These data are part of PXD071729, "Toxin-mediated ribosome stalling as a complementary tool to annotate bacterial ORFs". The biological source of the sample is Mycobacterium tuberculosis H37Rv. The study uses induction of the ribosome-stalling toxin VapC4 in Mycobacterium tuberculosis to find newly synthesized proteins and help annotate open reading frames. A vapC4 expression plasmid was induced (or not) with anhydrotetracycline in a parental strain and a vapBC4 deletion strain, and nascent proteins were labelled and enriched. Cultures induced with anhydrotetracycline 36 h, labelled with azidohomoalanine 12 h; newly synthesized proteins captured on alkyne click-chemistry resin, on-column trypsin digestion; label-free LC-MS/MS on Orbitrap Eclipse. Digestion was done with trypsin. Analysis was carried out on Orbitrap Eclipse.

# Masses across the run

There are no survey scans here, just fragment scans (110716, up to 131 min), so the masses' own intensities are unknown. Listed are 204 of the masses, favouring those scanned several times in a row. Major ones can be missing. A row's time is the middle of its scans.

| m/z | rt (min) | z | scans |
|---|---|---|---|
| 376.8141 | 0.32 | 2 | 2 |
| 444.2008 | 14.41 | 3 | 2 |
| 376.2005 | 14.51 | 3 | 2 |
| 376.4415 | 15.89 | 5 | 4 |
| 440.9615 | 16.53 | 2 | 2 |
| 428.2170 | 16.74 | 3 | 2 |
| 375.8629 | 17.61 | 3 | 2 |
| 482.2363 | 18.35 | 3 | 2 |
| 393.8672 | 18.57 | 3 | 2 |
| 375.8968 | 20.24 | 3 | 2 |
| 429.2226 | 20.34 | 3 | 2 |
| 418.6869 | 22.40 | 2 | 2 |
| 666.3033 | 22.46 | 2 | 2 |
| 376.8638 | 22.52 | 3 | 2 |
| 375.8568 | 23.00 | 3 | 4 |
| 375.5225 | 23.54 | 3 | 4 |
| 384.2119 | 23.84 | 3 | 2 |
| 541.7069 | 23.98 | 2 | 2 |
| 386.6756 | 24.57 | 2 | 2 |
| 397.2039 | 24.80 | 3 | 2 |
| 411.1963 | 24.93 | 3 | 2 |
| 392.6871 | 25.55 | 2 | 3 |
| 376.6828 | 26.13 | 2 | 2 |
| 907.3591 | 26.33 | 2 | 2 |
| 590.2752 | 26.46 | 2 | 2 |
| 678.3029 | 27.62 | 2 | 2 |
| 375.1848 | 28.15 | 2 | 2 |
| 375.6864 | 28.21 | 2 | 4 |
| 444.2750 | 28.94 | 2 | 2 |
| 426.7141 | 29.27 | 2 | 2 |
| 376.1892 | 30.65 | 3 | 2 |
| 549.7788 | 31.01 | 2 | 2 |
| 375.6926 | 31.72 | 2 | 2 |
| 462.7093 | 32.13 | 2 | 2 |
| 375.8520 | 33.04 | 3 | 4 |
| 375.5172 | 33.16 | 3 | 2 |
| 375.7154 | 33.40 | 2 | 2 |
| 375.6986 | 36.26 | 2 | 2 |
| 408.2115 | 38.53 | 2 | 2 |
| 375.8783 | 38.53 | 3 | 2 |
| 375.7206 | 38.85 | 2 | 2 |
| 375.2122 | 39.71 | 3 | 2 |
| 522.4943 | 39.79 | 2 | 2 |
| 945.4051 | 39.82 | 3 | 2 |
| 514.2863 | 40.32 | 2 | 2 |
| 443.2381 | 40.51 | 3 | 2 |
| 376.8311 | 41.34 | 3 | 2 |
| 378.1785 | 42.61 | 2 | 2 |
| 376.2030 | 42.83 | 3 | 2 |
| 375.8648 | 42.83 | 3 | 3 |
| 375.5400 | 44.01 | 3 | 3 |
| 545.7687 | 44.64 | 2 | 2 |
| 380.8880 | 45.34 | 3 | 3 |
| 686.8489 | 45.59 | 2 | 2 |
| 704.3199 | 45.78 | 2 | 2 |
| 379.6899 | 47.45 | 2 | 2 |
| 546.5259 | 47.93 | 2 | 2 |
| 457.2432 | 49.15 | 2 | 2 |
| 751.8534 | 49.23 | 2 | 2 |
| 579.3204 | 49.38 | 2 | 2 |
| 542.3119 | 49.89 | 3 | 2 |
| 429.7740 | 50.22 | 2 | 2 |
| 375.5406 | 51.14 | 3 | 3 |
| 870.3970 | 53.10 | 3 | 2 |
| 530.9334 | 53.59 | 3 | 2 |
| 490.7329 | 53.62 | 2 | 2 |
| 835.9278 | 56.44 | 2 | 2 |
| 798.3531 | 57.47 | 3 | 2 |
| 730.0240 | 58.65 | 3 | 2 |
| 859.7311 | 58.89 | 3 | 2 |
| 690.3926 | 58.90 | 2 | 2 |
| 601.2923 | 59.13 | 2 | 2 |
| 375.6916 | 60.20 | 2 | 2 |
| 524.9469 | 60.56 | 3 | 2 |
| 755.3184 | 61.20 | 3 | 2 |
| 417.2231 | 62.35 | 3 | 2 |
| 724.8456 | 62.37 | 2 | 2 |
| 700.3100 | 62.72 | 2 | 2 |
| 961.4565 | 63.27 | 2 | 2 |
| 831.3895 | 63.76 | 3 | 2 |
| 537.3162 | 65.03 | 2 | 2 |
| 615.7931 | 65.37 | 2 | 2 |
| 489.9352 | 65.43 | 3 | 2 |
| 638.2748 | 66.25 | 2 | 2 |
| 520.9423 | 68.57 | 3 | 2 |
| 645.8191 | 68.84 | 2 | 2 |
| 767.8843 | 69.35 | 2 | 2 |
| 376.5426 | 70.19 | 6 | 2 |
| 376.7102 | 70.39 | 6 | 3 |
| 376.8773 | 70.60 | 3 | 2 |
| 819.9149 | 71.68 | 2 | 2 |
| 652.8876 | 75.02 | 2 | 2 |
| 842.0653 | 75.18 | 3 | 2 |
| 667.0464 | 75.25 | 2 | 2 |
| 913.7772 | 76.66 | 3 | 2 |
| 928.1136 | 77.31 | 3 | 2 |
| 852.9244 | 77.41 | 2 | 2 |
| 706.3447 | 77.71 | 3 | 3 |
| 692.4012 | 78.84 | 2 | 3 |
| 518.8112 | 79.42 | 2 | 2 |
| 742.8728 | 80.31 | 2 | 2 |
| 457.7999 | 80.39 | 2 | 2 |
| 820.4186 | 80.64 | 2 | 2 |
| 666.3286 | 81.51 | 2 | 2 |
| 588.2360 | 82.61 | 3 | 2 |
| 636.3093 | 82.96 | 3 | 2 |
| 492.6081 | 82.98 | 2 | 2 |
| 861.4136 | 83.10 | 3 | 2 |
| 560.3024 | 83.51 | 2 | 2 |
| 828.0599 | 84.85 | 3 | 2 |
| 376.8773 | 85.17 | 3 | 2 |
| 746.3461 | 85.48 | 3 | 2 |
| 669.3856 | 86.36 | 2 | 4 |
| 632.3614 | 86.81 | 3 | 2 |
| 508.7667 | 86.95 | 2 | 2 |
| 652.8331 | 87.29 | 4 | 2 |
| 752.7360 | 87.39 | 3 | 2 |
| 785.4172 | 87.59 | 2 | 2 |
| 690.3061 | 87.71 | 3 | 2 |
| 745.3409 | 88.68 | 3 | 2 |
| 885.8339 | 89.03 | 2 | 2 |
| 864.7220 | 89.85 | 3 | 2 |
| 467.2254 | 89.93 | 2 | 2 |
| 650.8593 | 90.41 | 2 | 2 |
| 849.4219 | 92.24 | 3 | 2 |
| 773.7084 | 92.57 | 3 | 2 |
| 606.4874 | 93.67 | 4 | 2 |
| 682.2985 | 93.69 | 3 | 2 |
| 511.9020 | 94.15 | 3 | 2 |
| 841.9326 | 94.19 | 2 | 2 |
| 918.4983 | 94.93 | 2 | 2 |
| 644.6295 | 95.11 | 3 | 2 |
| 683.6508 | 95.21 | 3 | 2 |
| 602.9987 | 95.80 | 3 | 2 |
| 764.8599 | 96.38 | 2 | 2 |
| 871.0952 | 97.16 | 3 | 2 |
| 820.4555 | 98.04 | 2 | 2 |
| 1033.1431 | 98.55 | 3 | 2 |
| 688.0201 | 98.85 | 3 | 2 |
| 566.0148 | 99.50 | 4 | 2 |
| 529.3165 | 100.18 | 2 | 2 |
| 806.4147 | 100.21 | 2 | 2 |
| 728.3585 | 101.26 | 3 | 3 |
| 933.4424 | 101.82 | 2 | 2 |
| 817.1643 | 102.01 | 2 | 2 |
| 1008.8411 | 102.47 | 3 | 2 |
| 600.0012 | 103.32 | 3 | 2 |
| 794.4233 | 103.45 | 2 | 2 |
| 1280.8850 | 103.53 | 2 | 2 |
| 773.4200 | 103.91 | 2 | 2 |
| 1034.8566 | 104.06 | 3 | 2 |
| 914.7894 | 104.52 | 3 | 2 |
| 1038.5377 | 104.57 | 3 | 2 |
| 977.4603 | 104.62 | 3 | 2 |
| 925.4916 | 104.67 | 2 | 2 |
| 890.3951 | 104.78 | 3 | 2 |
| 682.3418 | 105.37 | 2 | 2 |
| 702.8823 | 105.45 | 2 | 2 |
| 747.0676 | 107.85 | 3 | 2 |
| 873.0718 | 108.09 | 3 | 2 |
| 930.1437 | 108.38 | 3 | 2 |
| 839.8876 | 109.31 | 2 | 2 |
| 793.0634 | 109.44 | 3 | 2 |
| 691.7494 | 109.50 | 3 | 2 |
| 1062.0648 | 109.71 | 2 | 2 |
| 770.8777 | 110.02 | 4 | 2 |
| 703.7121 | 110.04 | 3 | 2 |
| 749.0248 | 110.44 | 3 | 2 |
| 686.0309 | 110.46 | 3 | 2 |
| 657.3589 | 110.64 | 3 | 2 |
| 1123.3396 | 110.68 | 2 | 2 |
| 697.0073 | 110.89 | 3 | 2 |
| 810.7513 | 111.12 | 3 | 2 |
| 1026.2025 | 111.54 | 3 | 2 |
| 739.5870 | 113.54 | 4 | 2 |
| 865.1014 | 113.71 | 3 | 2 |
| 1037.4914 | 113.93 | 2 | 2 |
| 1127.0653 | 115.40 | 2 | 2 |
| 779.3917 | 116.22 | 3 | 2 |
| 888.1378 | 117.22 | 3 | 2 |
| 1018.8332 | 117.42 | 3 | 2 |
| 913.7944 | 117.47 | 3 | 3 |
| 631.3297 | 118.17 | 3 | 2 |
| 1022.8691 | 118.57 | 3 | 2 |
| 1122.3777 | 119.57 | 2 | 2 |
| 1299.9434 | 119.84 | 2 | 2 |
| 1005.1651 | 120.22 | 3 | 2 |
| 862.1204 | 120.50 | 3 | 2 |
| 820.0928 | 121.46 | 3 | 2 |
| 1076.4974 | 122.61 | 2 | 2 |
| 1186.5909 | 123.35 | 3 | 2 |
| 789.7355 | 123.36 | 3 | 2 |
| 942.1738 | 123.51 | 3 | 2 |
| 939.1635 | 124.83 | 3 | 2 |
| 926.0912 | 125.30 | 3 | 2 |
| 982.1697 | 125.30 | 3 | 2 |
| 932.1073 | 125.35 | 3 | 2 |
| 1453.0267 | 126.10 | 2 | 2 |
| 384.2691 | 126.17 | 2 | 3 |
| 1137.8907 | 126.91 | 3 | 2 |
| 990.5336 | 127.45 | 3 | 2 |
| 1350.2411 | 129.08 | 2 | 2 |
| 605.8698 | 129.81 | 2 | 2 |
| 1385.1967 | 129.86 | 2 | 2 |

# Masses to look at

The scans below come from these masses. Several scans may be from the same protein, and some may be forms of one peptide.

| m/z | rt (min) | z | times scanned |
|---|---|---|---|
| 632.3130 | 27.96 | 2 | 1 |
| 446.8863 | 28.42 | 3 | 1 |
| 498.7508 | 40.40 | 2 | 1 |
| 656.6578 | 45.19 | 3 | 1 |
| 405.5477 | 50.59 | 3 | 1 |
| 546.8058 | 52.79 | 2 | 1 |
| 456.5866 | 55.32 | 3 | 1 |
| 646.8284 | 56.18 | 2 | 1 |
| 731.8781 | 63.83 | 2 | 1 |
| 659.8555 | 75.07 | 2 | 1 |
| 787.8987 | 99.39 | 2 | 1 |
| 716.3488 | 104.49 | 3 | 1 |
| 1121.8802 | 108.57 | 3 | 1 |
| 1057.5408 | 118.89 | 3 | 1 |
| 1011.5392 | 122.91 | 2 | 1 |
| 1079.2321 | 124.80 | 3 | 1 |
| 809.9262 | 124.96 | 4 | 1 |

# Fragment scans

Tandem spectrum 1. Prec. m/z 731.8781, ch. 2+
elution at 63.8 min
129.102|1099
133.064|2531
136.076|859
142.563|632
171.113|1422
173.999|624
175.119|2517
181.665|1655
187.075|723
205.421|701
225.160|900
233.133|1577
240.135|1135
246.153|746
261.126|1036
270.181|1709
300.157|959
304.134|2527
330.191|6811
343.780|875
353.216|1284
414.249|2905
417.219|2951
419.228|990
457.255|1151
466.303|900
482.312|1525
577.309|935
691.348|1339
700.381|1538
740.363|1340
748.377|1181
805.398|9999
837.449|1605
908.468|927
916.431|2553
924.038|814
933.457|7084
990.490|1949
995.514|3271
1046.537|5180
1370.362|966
Peptide candidates: {"IGVM(+15.99)LQGGGGYPAAR": "99%"}
Assigned peaks: 136.076 -> Y immonium, 171.113 -> b2, 175.119 -> y1, 233.133 -> int(M(+15.99)L-CO), 240.135 -> int(PAA), 246.153 -> y2, 261.126 -> int(M(+15.99)L), 270.181 -> b3, 304.134 -> int(GVM(+15.99)), 414.249 -> y4, 417.219 -> b4, 466.303 -> b5-CH4SO, 577.309 -> y5, 691.348 -> y7, 748.377 -> y8, 805.398 -> y9, 916.431 -> y10-NH3, 933.457 -> y10, 1046.537 -> y11

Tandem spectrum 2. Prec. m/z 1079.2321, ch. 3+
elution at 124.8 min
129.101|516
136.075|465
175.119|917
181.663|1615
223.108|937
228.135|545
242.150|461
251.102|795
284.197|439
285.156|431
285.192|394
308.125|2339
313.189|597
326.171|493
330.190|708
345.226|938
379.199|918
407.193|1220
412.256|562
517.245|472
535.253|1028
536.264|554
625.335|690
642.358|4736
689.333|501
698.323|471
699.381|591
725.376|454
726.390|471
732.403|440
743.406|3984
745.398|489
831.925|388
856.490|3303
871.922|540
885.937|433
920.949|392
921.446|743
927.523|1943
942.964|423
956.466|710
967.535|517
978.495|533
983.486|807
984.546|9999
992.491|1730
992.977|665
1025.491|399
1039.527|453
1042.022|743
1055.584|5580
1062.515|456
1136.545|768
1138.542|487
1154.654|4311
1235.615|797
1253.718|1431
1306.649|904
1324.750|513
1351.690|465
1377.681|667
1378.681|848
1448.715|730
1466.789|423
Peptide candidates: {"SYGVQPDLVIGHSMGEVAAAVVAGALTPAEGLR": "99%"}
Assigned peaks: 136.075 -> Y immonium, 175.119 -> y1, 223.108 -> a2, 228.135 -> int(VQ), 242.150 -> int(VAA), 251.102 -> b2, 285.156 -> int(GVQ), 308.125 -> b3, 313.189 -> int(VAAA), 326.171 -> int(PDL), 345.226 -> y3, 379.199 -> a4, 407.193 -> b4, 517.245 -> b5-H2O, 535.253 -> b5, 625.335 -> y6-NH3, 642.358 -> y6, 743.406 -> y7, 856.490 -> y8, 920.949 -> b18++, 921.446 -> b18++ 13C, 927.523 -> y9, 956.466 -> b19++, 984.546 -> y10, 1055.584 -> y11, 1154.654 -> y12, 1253.718 -> y13, 1324.750 -> y14

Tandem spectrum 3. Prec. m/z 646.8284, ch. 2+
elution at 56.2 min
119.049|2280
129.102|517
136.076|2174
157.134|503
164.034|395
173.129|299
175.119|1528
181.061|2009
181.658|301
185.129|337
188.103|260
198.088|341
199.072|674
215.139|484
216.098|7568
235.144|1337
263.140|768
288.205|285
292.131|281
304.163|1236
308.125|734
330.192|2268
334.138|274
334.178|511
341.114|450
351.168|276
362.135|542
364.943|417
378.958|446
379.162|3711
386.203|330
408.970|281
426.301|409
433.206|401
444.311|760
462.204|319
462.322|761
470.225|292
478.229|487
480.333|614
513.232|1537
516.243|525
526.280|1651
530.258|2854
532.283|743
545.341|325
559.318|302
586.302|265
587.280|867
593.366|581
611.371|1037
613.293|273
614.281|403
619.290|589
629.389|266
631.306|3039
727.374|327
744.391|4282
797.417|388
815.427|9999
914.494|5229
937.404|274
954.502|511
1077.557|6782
Peptide candidates: {"SQYVALTPEER": "99%"}
Assigned peaks: 136.076 -> Y immonium, 157.134 -> int(AL-CO), 175.119 -> y1, 185.129 -> int(AL), 188.103 -> a2, 198.088 -> b2-H2O, 199.072 -> b2-NH3, 215.139 -> int(LT), 216.098 -> b2, 235.144 -> int(YV-CO), 263.140 -> int(YV), 292.131 -> int(QY), 304.163 -> y2, 334.178 -> int(YVA), 351.168 -> a3, 362.135 -> b3-NH3, 379.162 -> b3, 433.206 -> y3, 478.229 -> b4, 513.232 -> y4-NH3, 530.258 -> y4, 613.293 -> y5-H2O, 614.281 -> y5-NH3, 631.306 -> y5, 744.391 -> y6, 797.417 -> y7-H2O, 815.427 -> y7, 914.494 -> y8, 1077.557 -> y9

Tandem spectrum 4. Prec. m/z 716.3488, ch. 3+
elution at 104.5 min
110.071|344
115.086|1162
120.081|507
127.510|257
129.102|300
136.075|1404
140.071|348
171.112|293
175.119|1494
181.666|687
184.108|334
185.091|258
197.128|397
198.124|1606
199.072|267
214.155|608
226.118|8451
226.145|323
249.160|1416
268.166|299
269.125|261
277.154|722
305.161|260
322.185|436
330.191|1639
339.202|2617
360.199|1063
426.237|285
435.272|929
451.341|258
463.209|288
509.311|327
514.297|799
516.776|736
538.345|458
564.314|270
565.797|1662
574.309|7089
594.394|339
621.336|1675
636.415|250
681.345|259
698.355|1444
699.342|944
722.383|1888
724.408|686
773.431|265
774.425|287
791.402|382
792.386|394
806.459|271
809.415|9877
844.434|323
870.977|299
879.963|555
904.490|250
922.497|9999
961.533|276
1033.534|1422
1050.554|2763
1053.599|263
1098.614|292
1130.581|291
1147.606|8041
Peptide candidates: unknown
Several fragments fit a peptide of similar m/z: LGIPQISTGELFR (2+, m/z 715.90): 171.112 -> b2, 175.119 -> y1, 322.185 -> y2, 435.272 -> y3, 509.311 -> b5, 564.314 -> y4, 621.336 -> y5, 722.383 -> y6, 809.415 -> y7, 922.497 -> y8, 1050.554 -> y9, 1147.606 -> y10

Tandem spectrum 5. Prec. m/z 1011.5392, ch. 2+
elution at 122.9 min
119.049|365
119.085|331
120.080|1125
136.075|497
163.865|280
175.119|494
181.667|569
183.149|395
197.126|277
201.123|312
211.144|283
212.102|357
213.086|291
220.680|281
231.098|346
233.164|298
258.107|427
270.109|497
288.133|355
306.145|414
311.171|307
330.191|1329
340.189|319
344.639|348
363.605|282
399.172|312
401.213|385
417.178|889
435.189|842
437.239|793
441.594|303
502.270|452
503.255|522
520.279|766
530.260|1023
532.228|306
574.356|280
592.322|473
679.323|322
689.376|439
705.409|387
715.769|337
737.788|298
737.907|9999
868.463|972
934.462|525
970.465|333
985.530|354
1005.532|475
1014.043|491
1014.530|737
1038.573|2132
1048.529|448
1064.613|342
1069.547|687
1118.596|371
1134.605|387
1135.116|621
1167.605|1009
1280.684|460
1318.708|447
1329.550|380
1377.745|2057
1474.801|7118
Peptide candidates: {"FGTELPPLEGIYLAAFAGR": "99%"}
Assigned peaks: 120.080 -> F immonium, 136.075 -> Y immonium, 175.119 -> y1, 183.149 -> int(LP-CO), 211.144 -> int(LP), 213.086 -> int(TE-H2O), 231.098 -> int(TE), 288.133 -> b3-H2O, 306.145 -> b3, 340.189 -> int(ELP), 417.178 -> b4-H2O, 435.189 -> b4, 437.239 -> int(ELPP), 530.260 -> b5-H2O, 592.322 -> y6, 689.376 -> y13++, 705.409 -> y7, 737.907 -> y14++, 868.463 -> y8, 1038.573 -> y10, 1167.605 -> y11, 1280.684 -> y12, 1377.745 -> y13, 1474.801 -> y14

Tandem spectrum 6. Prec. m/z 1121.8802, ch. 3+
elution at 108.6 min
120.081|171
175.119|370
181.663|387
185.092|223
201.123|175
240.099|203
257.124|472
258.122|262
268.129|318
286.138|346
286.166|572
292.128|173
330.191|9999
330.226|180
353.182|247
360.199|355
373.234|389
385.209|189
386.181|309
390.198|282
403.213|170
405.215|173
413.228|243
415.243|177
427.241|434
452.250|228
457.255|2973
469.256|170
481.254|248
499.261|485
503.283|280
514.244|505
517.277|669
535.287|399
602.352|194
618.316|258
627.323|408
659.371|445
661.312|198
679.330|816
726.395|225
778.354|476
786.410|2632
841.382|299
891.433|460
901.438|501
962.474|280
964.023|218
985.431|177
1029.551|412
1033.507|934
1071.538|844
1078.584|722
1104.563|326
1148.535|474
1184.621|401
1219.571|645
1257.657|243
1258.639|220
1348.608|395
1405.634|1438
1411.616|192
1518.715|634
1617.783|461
Peptide candidates: {"TTTVEMC(+57.02)EGFVRPDAGSIEVLGLDPITDNAR": "90%"}
Assigned peaks: 120.081 -> F immonium, 175.119 -> y1, 185.092 -> b2-H2O, 286.138 -> b3-H2O, 360.199 -> y3, 385.209 -> b4-H2O, 403.213 -> b4, 514.244 -> b5-H2O, 786.410 -> y7, 901.438 -> y8, 1071.538 -> y10, 1104.563 -> y21++, 1184.621 -> y11, 1411.616 -> b12
Likely interfering peptide: AWQQIVLGEADAAIC(+57.02)GGVETR (2+, m/z 1122.56): 258.122 -> b2, 386.181 -> b3, 618.316 -> y6, 627.323 -> b5, 726.395 -> b6, 891.433 -> y8, 962.474 -> y9, 1033.507 -> y10, 1148.535 -> y11, 1219.571 -> y12, 1348.608 -> y13, 1405.634 -> y14, 1518.715 -> y15, 1617.783 -> y16

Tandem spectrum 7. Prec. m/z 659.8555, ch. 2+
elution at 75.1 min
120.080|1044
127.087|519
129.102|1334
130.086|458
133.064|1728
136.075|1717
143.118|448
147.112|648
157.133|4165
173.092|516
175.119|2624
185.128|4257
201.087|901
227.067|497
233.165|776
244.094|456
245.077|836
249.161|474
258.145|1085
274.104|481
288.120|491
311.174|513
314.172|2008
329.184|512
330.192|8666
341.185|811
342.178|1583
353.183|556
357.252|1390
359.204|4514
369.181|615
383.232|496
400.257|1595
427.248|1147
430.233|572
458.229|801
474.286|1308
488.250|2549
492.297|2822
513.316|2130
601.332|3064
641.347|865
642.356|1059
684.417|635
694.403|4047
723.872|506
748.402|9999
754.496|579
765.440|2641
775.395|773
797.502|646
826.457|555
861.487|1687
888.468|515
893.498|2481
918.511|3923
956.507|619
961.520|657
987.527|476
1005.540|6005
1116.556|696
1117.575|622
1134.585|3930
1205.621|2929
Peptide candidates: {"IAESGIFIEPSR": "99%"}
Assigned peaks: 120.080 -> F immonium, 157.133 -> a2, 173.092 -> int(AE-CO), 175.119 -> y1, 185.128 -> b2, 201.087 -> int(AE), 258.145 -> int(SGI), 274.104 -> int(ESG), 288.120 -> int(AES), 314.172 -> b3, 342.178 -> y3-NH3, 359.204 -> y3, 430.233 -> a5, 458.229 -> b5, 488.250 -> y4, 601.332 -> y5, 748.402 -> y6, 861.487 -> y7, 918.511 -> y8, 987.527 -> y9-H2O, 1005.540 -> y9, 1134.585 -> y10, 1205.621 -> y11

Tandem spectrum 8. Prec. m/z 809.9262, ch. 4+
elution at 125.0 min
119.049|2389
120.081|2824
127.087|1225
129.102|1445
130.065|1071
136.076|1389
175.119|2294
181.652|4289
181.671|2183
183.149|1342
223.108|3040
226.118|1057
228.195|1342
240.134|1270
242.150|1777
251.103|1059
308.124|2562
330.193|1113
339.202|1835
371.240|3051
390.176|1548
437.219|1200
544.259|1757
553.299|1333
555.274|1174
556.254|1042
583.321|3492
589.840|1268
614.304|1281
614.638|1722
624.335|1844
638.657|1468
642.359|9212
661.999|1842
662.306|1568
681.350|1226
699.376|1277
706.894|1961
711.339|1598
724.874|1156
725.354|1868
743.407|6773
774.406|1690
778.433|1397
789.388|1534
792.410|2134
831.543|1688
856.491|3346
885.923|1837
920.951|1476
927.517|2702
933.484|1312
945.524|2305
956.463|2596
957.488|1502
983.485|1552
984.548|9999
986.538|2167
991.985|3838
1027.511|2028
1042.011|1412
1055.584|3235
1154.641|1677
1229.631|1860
Peptide candidates: {"SYGVQPDLVIGHSMGEVAAAVVAGALTPAEGLR picked at isotope +1": "90%"}
Assigned peaks: 136.076 -> Y immonium, 175.119 -> y1, 223.108 -> a2, 226.118 -> int(QP), 242.150 -> int(VAA), 251.103 -> b2, 308.124 -> b3, 642.359 -> y6, 743.407 -> y7, 856.491 -> y8, 920.951 -> b18++, 927.517 -> y9, 933.484 -> y20-NH3++, 956.463 -> b19++, 983.485 -> b20-NH3++, 984.548 -> y10, 991.985 -> b20++, 1055.584 -> y11, 1154.641 -> y12

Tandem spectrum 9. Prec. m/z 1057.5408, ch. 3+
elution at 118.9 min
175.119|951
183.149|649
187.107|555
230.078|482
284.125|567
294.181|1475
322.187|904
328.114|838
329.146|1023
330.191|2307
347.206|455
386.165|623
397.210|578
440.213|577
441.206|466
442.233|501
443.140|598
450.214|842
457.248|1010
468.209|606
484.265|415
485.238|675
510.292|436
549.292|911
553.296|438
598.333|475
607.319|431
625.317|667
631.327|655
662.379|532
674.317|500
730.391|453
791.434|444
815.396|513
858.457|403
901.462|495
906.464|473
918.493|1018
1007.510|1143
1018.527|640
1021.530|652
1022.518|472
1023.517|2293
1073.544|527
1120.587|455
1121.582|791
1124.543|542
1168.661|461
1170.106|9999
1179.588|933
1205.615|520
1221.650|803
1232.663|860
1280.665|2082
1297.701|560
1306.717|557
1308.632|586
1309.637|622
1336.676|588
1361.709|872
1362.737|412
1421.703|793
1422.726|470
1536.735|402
Peptide candidates: {"GVDNVLYAPPVPGELLDIESAYQVFHATR": "99%"}
Assigned peaks: 175.119 -> y1, 230.078 -> int(DN), 284.125 -> int(PGE), 294.181 -> int(PPV), 329.146 -> int(VDN), 347.206 -> y3, 386.165 -> b4, 397.210 -> int(PGEL), 442.233 -> int(DNVL), 468.209 -> b5-NH3, 484.265 -> y4, 485.238 -> b5, 510.292 -> int(PGELL), 625.317 -> int(PGELLD), 631.327 -> y5, 730.391 -> y6, 815.396 -> b8-NH3, 858.457 -> y7, 1021.530 -> y8, 1023.517 -> y18++, 1121.582 -> y20++, 1170.106 -> y21++, 1179.588 -> y10, 1205.615 -> y22++, 1308.632 -> y11, 1309.637 -> y11 13C, 1421.703 -> y12, 1536.735 -> y13
Likely interfering peptide: VVDPDDIETLQDLIVGAM(+15.99)R (2+, m/z 1058.03): 450.214 -> y4, 1018.527 -> y9, 1232.663 -> y11, 1361.709 -> y12

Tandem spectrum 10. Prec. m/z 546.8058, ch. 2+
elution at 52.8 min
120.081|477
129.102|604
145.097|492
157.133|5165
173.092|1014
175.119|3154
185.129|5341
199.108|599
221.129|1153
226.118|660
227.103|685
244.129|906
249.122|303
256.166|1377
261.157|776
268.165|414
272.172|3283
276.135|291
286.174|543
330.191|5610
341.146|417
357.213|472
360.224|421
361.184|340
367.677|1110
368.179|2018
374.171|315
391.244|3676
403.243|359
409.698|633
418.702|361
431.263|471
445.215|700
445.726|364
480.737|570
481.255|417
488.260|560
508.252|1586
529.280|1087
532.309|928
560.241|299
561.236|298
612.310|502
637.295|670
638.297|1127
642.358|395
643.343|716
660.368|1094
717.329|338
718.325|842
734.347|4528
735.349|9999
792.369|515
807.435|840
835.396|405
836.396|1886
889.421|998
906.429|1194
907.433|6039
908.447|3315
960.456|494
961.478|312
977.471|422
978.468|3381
Peptide candidates: {"LATFQTAVNK": "99%"}
Assigned peaks: 120.081 -> F immonium, 129.102 -> y1-H2O, 157.133 -> a2, 185.129 -> b2, 244.129 -> y2-NH3, 261.157 -> y2, 268.165 -> b3-H2O, 286.174 -> b3, 360.224 -> y3, 431.263 -> y4, 481.255 -> y9-H2O++, 532.309 -> y5, 642.358 -> y6-H2O, 643.343 -> y6-NH3, 660.368 -> y6, 807.435 -> y7
Likely interfering peptide: IAATPEFADR (2+, m/z 545.78): 175.119 -> y1, 256.166 -> b3, 357.213 -> b4, 361.184 -> y3, 508.252 -> y4, 637.295 -> y5, 734.347 -> y6, 835.396 -> y7, 906.429 -> y8, 977.471 -> y9

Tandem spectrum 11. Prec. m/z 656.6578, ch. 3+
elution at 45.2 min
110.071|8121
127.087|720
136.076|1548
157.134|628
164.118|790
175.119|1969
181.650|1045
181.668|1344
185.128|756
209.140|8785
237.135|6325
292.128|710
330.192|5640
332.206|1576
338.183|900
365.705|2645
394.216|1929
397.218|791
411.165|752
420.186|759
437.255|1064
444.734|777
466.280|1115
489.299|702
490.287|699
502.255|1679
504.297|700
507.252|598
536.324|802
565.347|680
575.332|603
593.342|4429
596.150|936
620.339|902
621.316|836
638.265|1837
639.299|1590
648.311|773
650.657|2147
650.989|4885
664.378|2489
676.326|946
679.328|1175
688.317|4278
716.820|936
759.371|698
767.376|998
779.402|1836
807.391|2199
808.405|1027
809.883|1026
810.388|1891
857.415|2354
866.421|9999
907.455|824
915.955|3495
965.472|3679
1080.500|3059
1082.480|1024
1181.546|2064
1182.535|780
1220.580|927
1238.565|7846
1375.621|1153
Peptide candidates: {"HVLTAAHGTDGEDQVVYR": "99%"}
Assigned peaks: 110.071 -> H immonium, 136.076 -> Y immonium, 175.119 -> y1, 209.140 -> a2, 237.135 -> b2, 332.206 -> b3-H2O, 338.183 -> y2, 365.705 -> b7++, 394.216 -> b8++, 411.165 -> int(HGTD), 437.255 -> y3, 444.734 -> b9++, 502.255 -> b10++, 504.297 -> b5-H2O, 536.324 -> y4, 565.347 -> a6, 575.332 -> b6-H2O, 593.342 -> b6, 650.657 -> parent-H2O+++, 650.989 -> parent-NH3+++, 664.378 -> y5, 688.317 -> y12++, 716.820 -> b14++, 779.402 -> y6, 807.391 -> b16-NH3++, 809.883 -> y15++, 810.388 -> y15++ 13C, 857.415 -> y16-H2O++, 866.421 -> y16++, 915.955 -> y17++, 965.472 -> y8, 1080.500 -> y9, 1181.546 -> y10, 1238.565 -> y11, 1375.621 -> y12

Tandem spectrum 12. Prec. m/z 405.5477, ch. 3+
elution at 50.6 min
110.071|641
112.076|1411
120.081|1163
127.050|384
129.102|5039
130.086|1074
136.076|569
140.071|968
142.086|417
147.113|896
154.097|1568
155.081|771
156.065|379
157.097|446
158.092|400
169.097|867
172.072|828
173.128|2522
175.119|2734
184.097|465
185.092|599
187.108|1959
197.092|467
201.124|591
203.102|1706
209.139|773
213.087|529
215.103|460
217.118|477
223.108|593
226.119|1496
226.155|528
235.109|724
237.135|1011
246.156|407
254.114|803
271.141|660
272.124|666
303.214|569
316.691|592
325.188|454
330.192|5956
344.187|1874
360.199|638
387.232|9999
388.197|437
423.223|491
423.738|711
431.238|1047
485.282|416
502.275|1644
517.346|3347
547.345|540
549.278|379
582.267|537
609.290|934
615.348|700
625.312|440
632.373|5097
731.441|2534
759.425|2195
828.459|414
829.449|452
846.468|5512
Peptide candidates: {"HVFESLAANAR": "90%"}
Assigned peaks: 110.071 -> H immonium, 120.081 -> F immonium, 158.092 -> y1-NH3, 175.119 -> y1, 209.139 -> a2, 237.135 -> b2, 246.156 -> y2, 360.199 -> y3, 431.238 -> y4, 502.275 -> y5, 582.267 -> b5-H2O

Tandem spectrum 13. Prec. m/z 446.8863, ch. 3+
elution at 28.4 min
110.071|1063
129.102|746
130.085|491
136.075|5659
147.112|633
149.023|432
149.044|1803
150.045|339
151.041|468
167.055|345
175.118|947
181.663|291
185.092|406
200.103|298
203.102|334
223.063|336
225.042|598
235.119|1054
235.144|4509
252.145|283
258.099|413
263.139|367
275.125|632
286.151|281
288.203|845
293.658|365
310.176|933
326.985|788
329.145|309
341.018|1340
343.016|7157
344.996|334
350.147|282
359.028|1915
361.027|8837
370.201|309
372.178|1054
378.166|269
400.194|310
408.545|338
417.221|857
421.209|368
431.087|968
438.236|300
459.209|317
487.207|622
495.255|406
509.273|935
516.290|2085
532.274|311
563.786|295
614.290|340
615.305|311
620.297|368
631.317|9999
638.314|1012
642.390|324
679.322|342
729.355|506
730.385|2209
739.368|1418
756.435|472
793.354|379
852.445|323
Peptide candidates: {"DPHHITEAQYK": "99%"}
Assigned peaks: 110.071 -> H immonium, 129.102 -> y1-H2O, 130.085 -> y1-NH3, 136.075 -> Y immonium, 147.112 -> y1, 185.092 -> a2, 310.176 -> y2, 329.145 -> int(EAQ), 350.147 -> b3, 372.178 -> int(PHH), 408.545 -> y10+++, 421.209 -> y3-NH3, 438.236 -> y3, 459.209 -> a4, 487.207 -> b4, 495.255 -> y8++, 509.273 -> y4, 563.786 -> y9++, 638.314 -> y5, 739.368 -> y6, 852.445 -> y7

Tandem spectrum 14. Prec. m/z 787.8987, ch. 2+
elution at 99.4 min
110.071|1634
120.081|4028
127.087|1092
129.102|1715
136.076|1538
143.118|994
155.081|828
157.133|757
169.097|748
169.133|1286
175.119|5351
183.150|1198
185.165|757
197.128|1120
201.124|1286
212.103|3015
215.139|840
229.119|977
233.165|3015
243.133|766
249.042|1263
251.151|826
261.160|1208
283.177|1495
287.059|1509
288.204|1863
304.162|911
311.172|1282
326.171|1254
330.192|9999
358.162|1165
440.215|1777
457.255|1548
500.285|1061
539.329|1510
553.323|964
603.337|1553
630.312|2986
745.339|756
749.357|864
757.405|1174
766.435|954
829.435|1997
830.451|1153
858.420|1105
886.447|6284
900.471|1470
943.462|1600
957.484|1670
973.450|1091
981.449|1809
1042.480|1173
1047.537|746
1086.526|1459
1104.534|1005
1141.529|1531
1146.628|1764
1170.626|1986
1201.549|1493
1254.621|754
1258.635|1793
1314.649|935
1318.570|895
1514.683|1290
Peptide candidates: {"FLLDEAPSMAPLDR": "99%"}
Assigned peaks: 120.081 -> F immonium, 175.119 -> y1, 233.165 -> a2, 261.160 -> b2, 326.171 -> int(PLD), 358.162 -> int(LDE), 500.285 -> y4, 886.447 -> y8, 957.484 -> y9, 1086.526 -> y10, 1201.549 -> y11, 1314.649 -> y12
Likely interfering peptide: LHEGQTTMTVPGGVEVPVETDDIDHFGNR (4+, m/z 788.37): 251.151 -> b2, 630.312 -> y5, 745.339 -> y6, 858.420 -> y7, 973.450 -> y8, 1318.570 -> y11, 1514.683 -> y13

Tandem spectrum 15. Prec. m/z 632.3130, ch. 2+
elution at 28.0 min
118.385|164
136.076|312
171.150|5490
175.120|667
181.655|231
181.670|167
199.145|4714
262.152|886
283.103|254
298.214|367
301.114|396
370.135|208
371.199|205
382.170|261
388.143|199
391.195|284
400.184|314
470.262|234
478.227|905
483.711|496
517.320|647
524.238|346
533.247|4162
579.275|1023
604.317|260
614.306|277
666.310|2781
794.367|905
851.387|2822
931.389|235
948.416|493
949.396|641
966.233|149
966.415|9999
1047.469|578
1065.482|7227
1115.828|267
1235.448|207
Peptide candidates: {"VVVN(+0.98)GQSTSESR": "99%"}
Assigned peaks: 171.150 -> a2, 175.120 -> y1, 199.145 -> b2, 262.152 -> y2, 298.214 -> b3, 301.114 -> int(N(+0.98)GQ), 391.195 -> y3, 400.184 -> int(VN(+0.98)GQ), 470.262 -> b5, 478.227 -> y4, 483.711 -> y9++, 524.238 -> y10-H2O++, 533.247 -> y10++, 579.275 -> y5, 666.310 -> y6, 794.367 -> y7, 851.387 -> y8, 949.396 -> y9-NH3, 966.415 -> y9, 1047.469 -> y10-H2O, 1065.482 -> y10

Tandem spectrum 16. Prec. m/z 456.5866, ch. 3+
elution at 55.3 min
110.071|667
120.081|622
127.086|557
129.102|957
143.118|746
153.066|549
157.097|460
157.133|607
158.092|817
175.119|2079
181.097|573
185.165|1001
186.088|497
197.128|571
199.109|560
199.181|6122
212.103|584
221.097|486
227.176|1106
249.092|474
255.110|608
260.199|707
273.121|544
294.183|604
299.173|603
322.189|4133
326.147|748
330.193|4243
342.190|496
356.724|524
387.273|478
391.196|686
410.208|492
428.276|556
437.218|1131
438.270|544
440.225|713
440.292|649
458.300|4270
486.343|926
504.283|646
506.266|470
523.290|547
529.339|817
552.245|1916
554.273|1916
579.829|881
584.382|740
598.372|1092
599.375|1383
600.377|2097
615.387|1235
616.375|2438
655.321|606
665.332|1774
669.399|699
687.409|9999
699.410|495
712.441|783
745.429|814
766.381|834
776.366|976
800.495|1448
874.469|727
Peptide candidates: {"NRAPDTPEVVLR picked at isotope +1": "90%"}
Assigned peaks: 158.092 -> y1-NH3, 175.119 -> y1, 342.190 -> b3, 356.724 -> y6++, 387.273 -> y3, 486.343 -> y4, 504.283 -> y9-H2O++, 554.273 -> b5, 615.387 -> y5, 655.321 -> b6, 712.441 -> y6

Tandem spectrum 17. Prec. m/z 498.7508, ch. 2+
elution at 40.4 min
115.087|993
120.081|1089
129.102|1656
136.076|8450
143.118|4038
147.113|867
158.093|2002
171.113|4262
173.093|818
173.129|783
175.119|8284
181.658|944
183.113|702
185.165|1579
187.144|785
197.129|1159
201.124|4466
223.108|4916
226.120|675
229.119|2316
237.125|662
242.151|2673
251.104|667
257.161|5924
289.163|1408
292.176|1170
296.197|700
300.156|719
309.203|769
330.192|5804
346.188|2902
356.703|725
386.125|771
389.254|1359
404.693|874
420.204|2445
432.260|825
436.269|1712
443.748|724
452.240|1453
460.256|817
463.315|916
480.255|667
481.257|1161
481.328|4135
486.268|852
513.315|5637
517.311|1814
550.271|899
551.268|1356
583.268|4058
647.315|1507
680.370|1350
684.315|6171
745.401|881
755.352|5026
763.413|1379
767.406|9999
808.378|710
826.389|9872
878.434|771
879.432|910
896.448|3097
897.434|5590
Peptide candidates: {"VAAATYMGGR": "99%"}
Assigned peaks: 136.076 -> Y immonium, 143.118 -> a2, 158.093 -> y1-NH3, 171.113 -> b2, 173.093 -> int(AT), 175.119 -> y1, 242.151 -> b3, 289.163 -> y3, 404.693 -> y8-H2O++, 420.204 -> y4, 583.268 -> y5, 684.315 -> y6, 755.352 -> y7, 808.378 -> y8-H2O, 826.389 -> y8, 897.434 -> y9

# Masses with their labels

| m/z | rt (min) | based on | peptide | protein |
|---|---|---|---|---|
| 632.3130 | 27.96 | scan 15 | VVVN(+0.98)GQSTSESR | ppsB |
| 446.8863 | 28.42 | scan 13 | DPHHITEAQYK | hisB |
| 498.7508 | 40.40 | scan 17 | VAAATYMGGR | Rv2190c |
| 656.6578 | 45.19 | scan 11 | HVLTAAHGTDGEDQVVYR | ppsB |
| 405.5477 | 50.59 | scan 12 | HVFESLAANAR | hisB |
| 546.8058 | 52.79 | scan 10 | LATFQTAVNK | Rv2190c |
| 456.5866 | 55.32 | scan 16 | NRAPDTPEVVLR picked at isotope +1 | Probable unidentified antibiotic-transport ATP-binding protein ABC transporter (O53149) |
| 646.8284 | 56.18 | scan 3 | SQYVALTPEER | Rv2190c |
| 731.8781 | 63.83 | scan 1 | IGVM(+15.99)LQGGGGYPAAR | Probable unidentified antibiotic-transport ATP-binding protein ABC transporter (O53149) |
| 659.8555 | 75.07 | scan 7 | IAESGIFIEPSR | Rv0805 |
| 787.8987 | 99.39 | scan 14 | FLLDEAPSMAPLDR | Rv0805 |
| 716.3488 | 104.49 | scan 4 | not assigned | - |
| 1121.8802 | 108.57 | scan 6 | TTTVEMC(+57.02)EGFVRPDAGSIEVLGLDPITDNAR | Probable unidentified antibiotic-transport ATP-binding protein ABC transporter (O53149) |
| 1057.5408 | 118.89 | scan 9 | GVDNVLYAPPVPGELLDIESAYQVFHATR | ppsB |
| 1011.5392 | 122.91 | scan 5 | FGTELPPLEGIYLAAFAGR | ppsB |
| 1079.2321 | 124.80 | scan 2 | SYGVQPDLVIGHSMGEVAAAVVAGALTPAEGLR | ppsB |
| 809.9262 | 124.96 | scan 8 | SYGVQPDLVIGHSMGEVAAAVVAGALTPAEGLR picked at isotope +1 | ppsB |

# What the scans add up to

- Scans 1, 6 and 16: 3 peptides of Probable unidentified antibiotic-transport ATP-binding protein ABC transporter (Rv1458c, O53149). These scans cover residues 2-13, 51-81 and 86-100 of its 313 residues.
- Scans 2, 5, 8, 9, 11 and 15: 5 peptides of Phenolphthiocerol/phthiocerol polyketide synthase subunit B (ppsB, P9WQE5). These scans cover residues 637-669, 926-937, 1007-1035, 1110-1127 and 1223-1241 of its 1538 residues.
- Scans 3, 10 and 17: 3 peptides of Probable endopeptidase Rv2190c (Rv2190c, P9WHU3). These scans cover residues 96-115 and 203-213 of its 385 residues.
- Scans 7 and 14: 2 peptides of cAMP/cGMP dual specificity phosphodiesterase Rv0805 (Rv0805, P9WP65). These scans cover residues 107-120 and 285-296 of its 318 residues.
- Scans 12 and 13: 2 peptides of Imidazoleglycerol-phosphate dehydratase (hisB, P9WML9). These scans cover residues 152-162 and 174-184 of its 210 residues.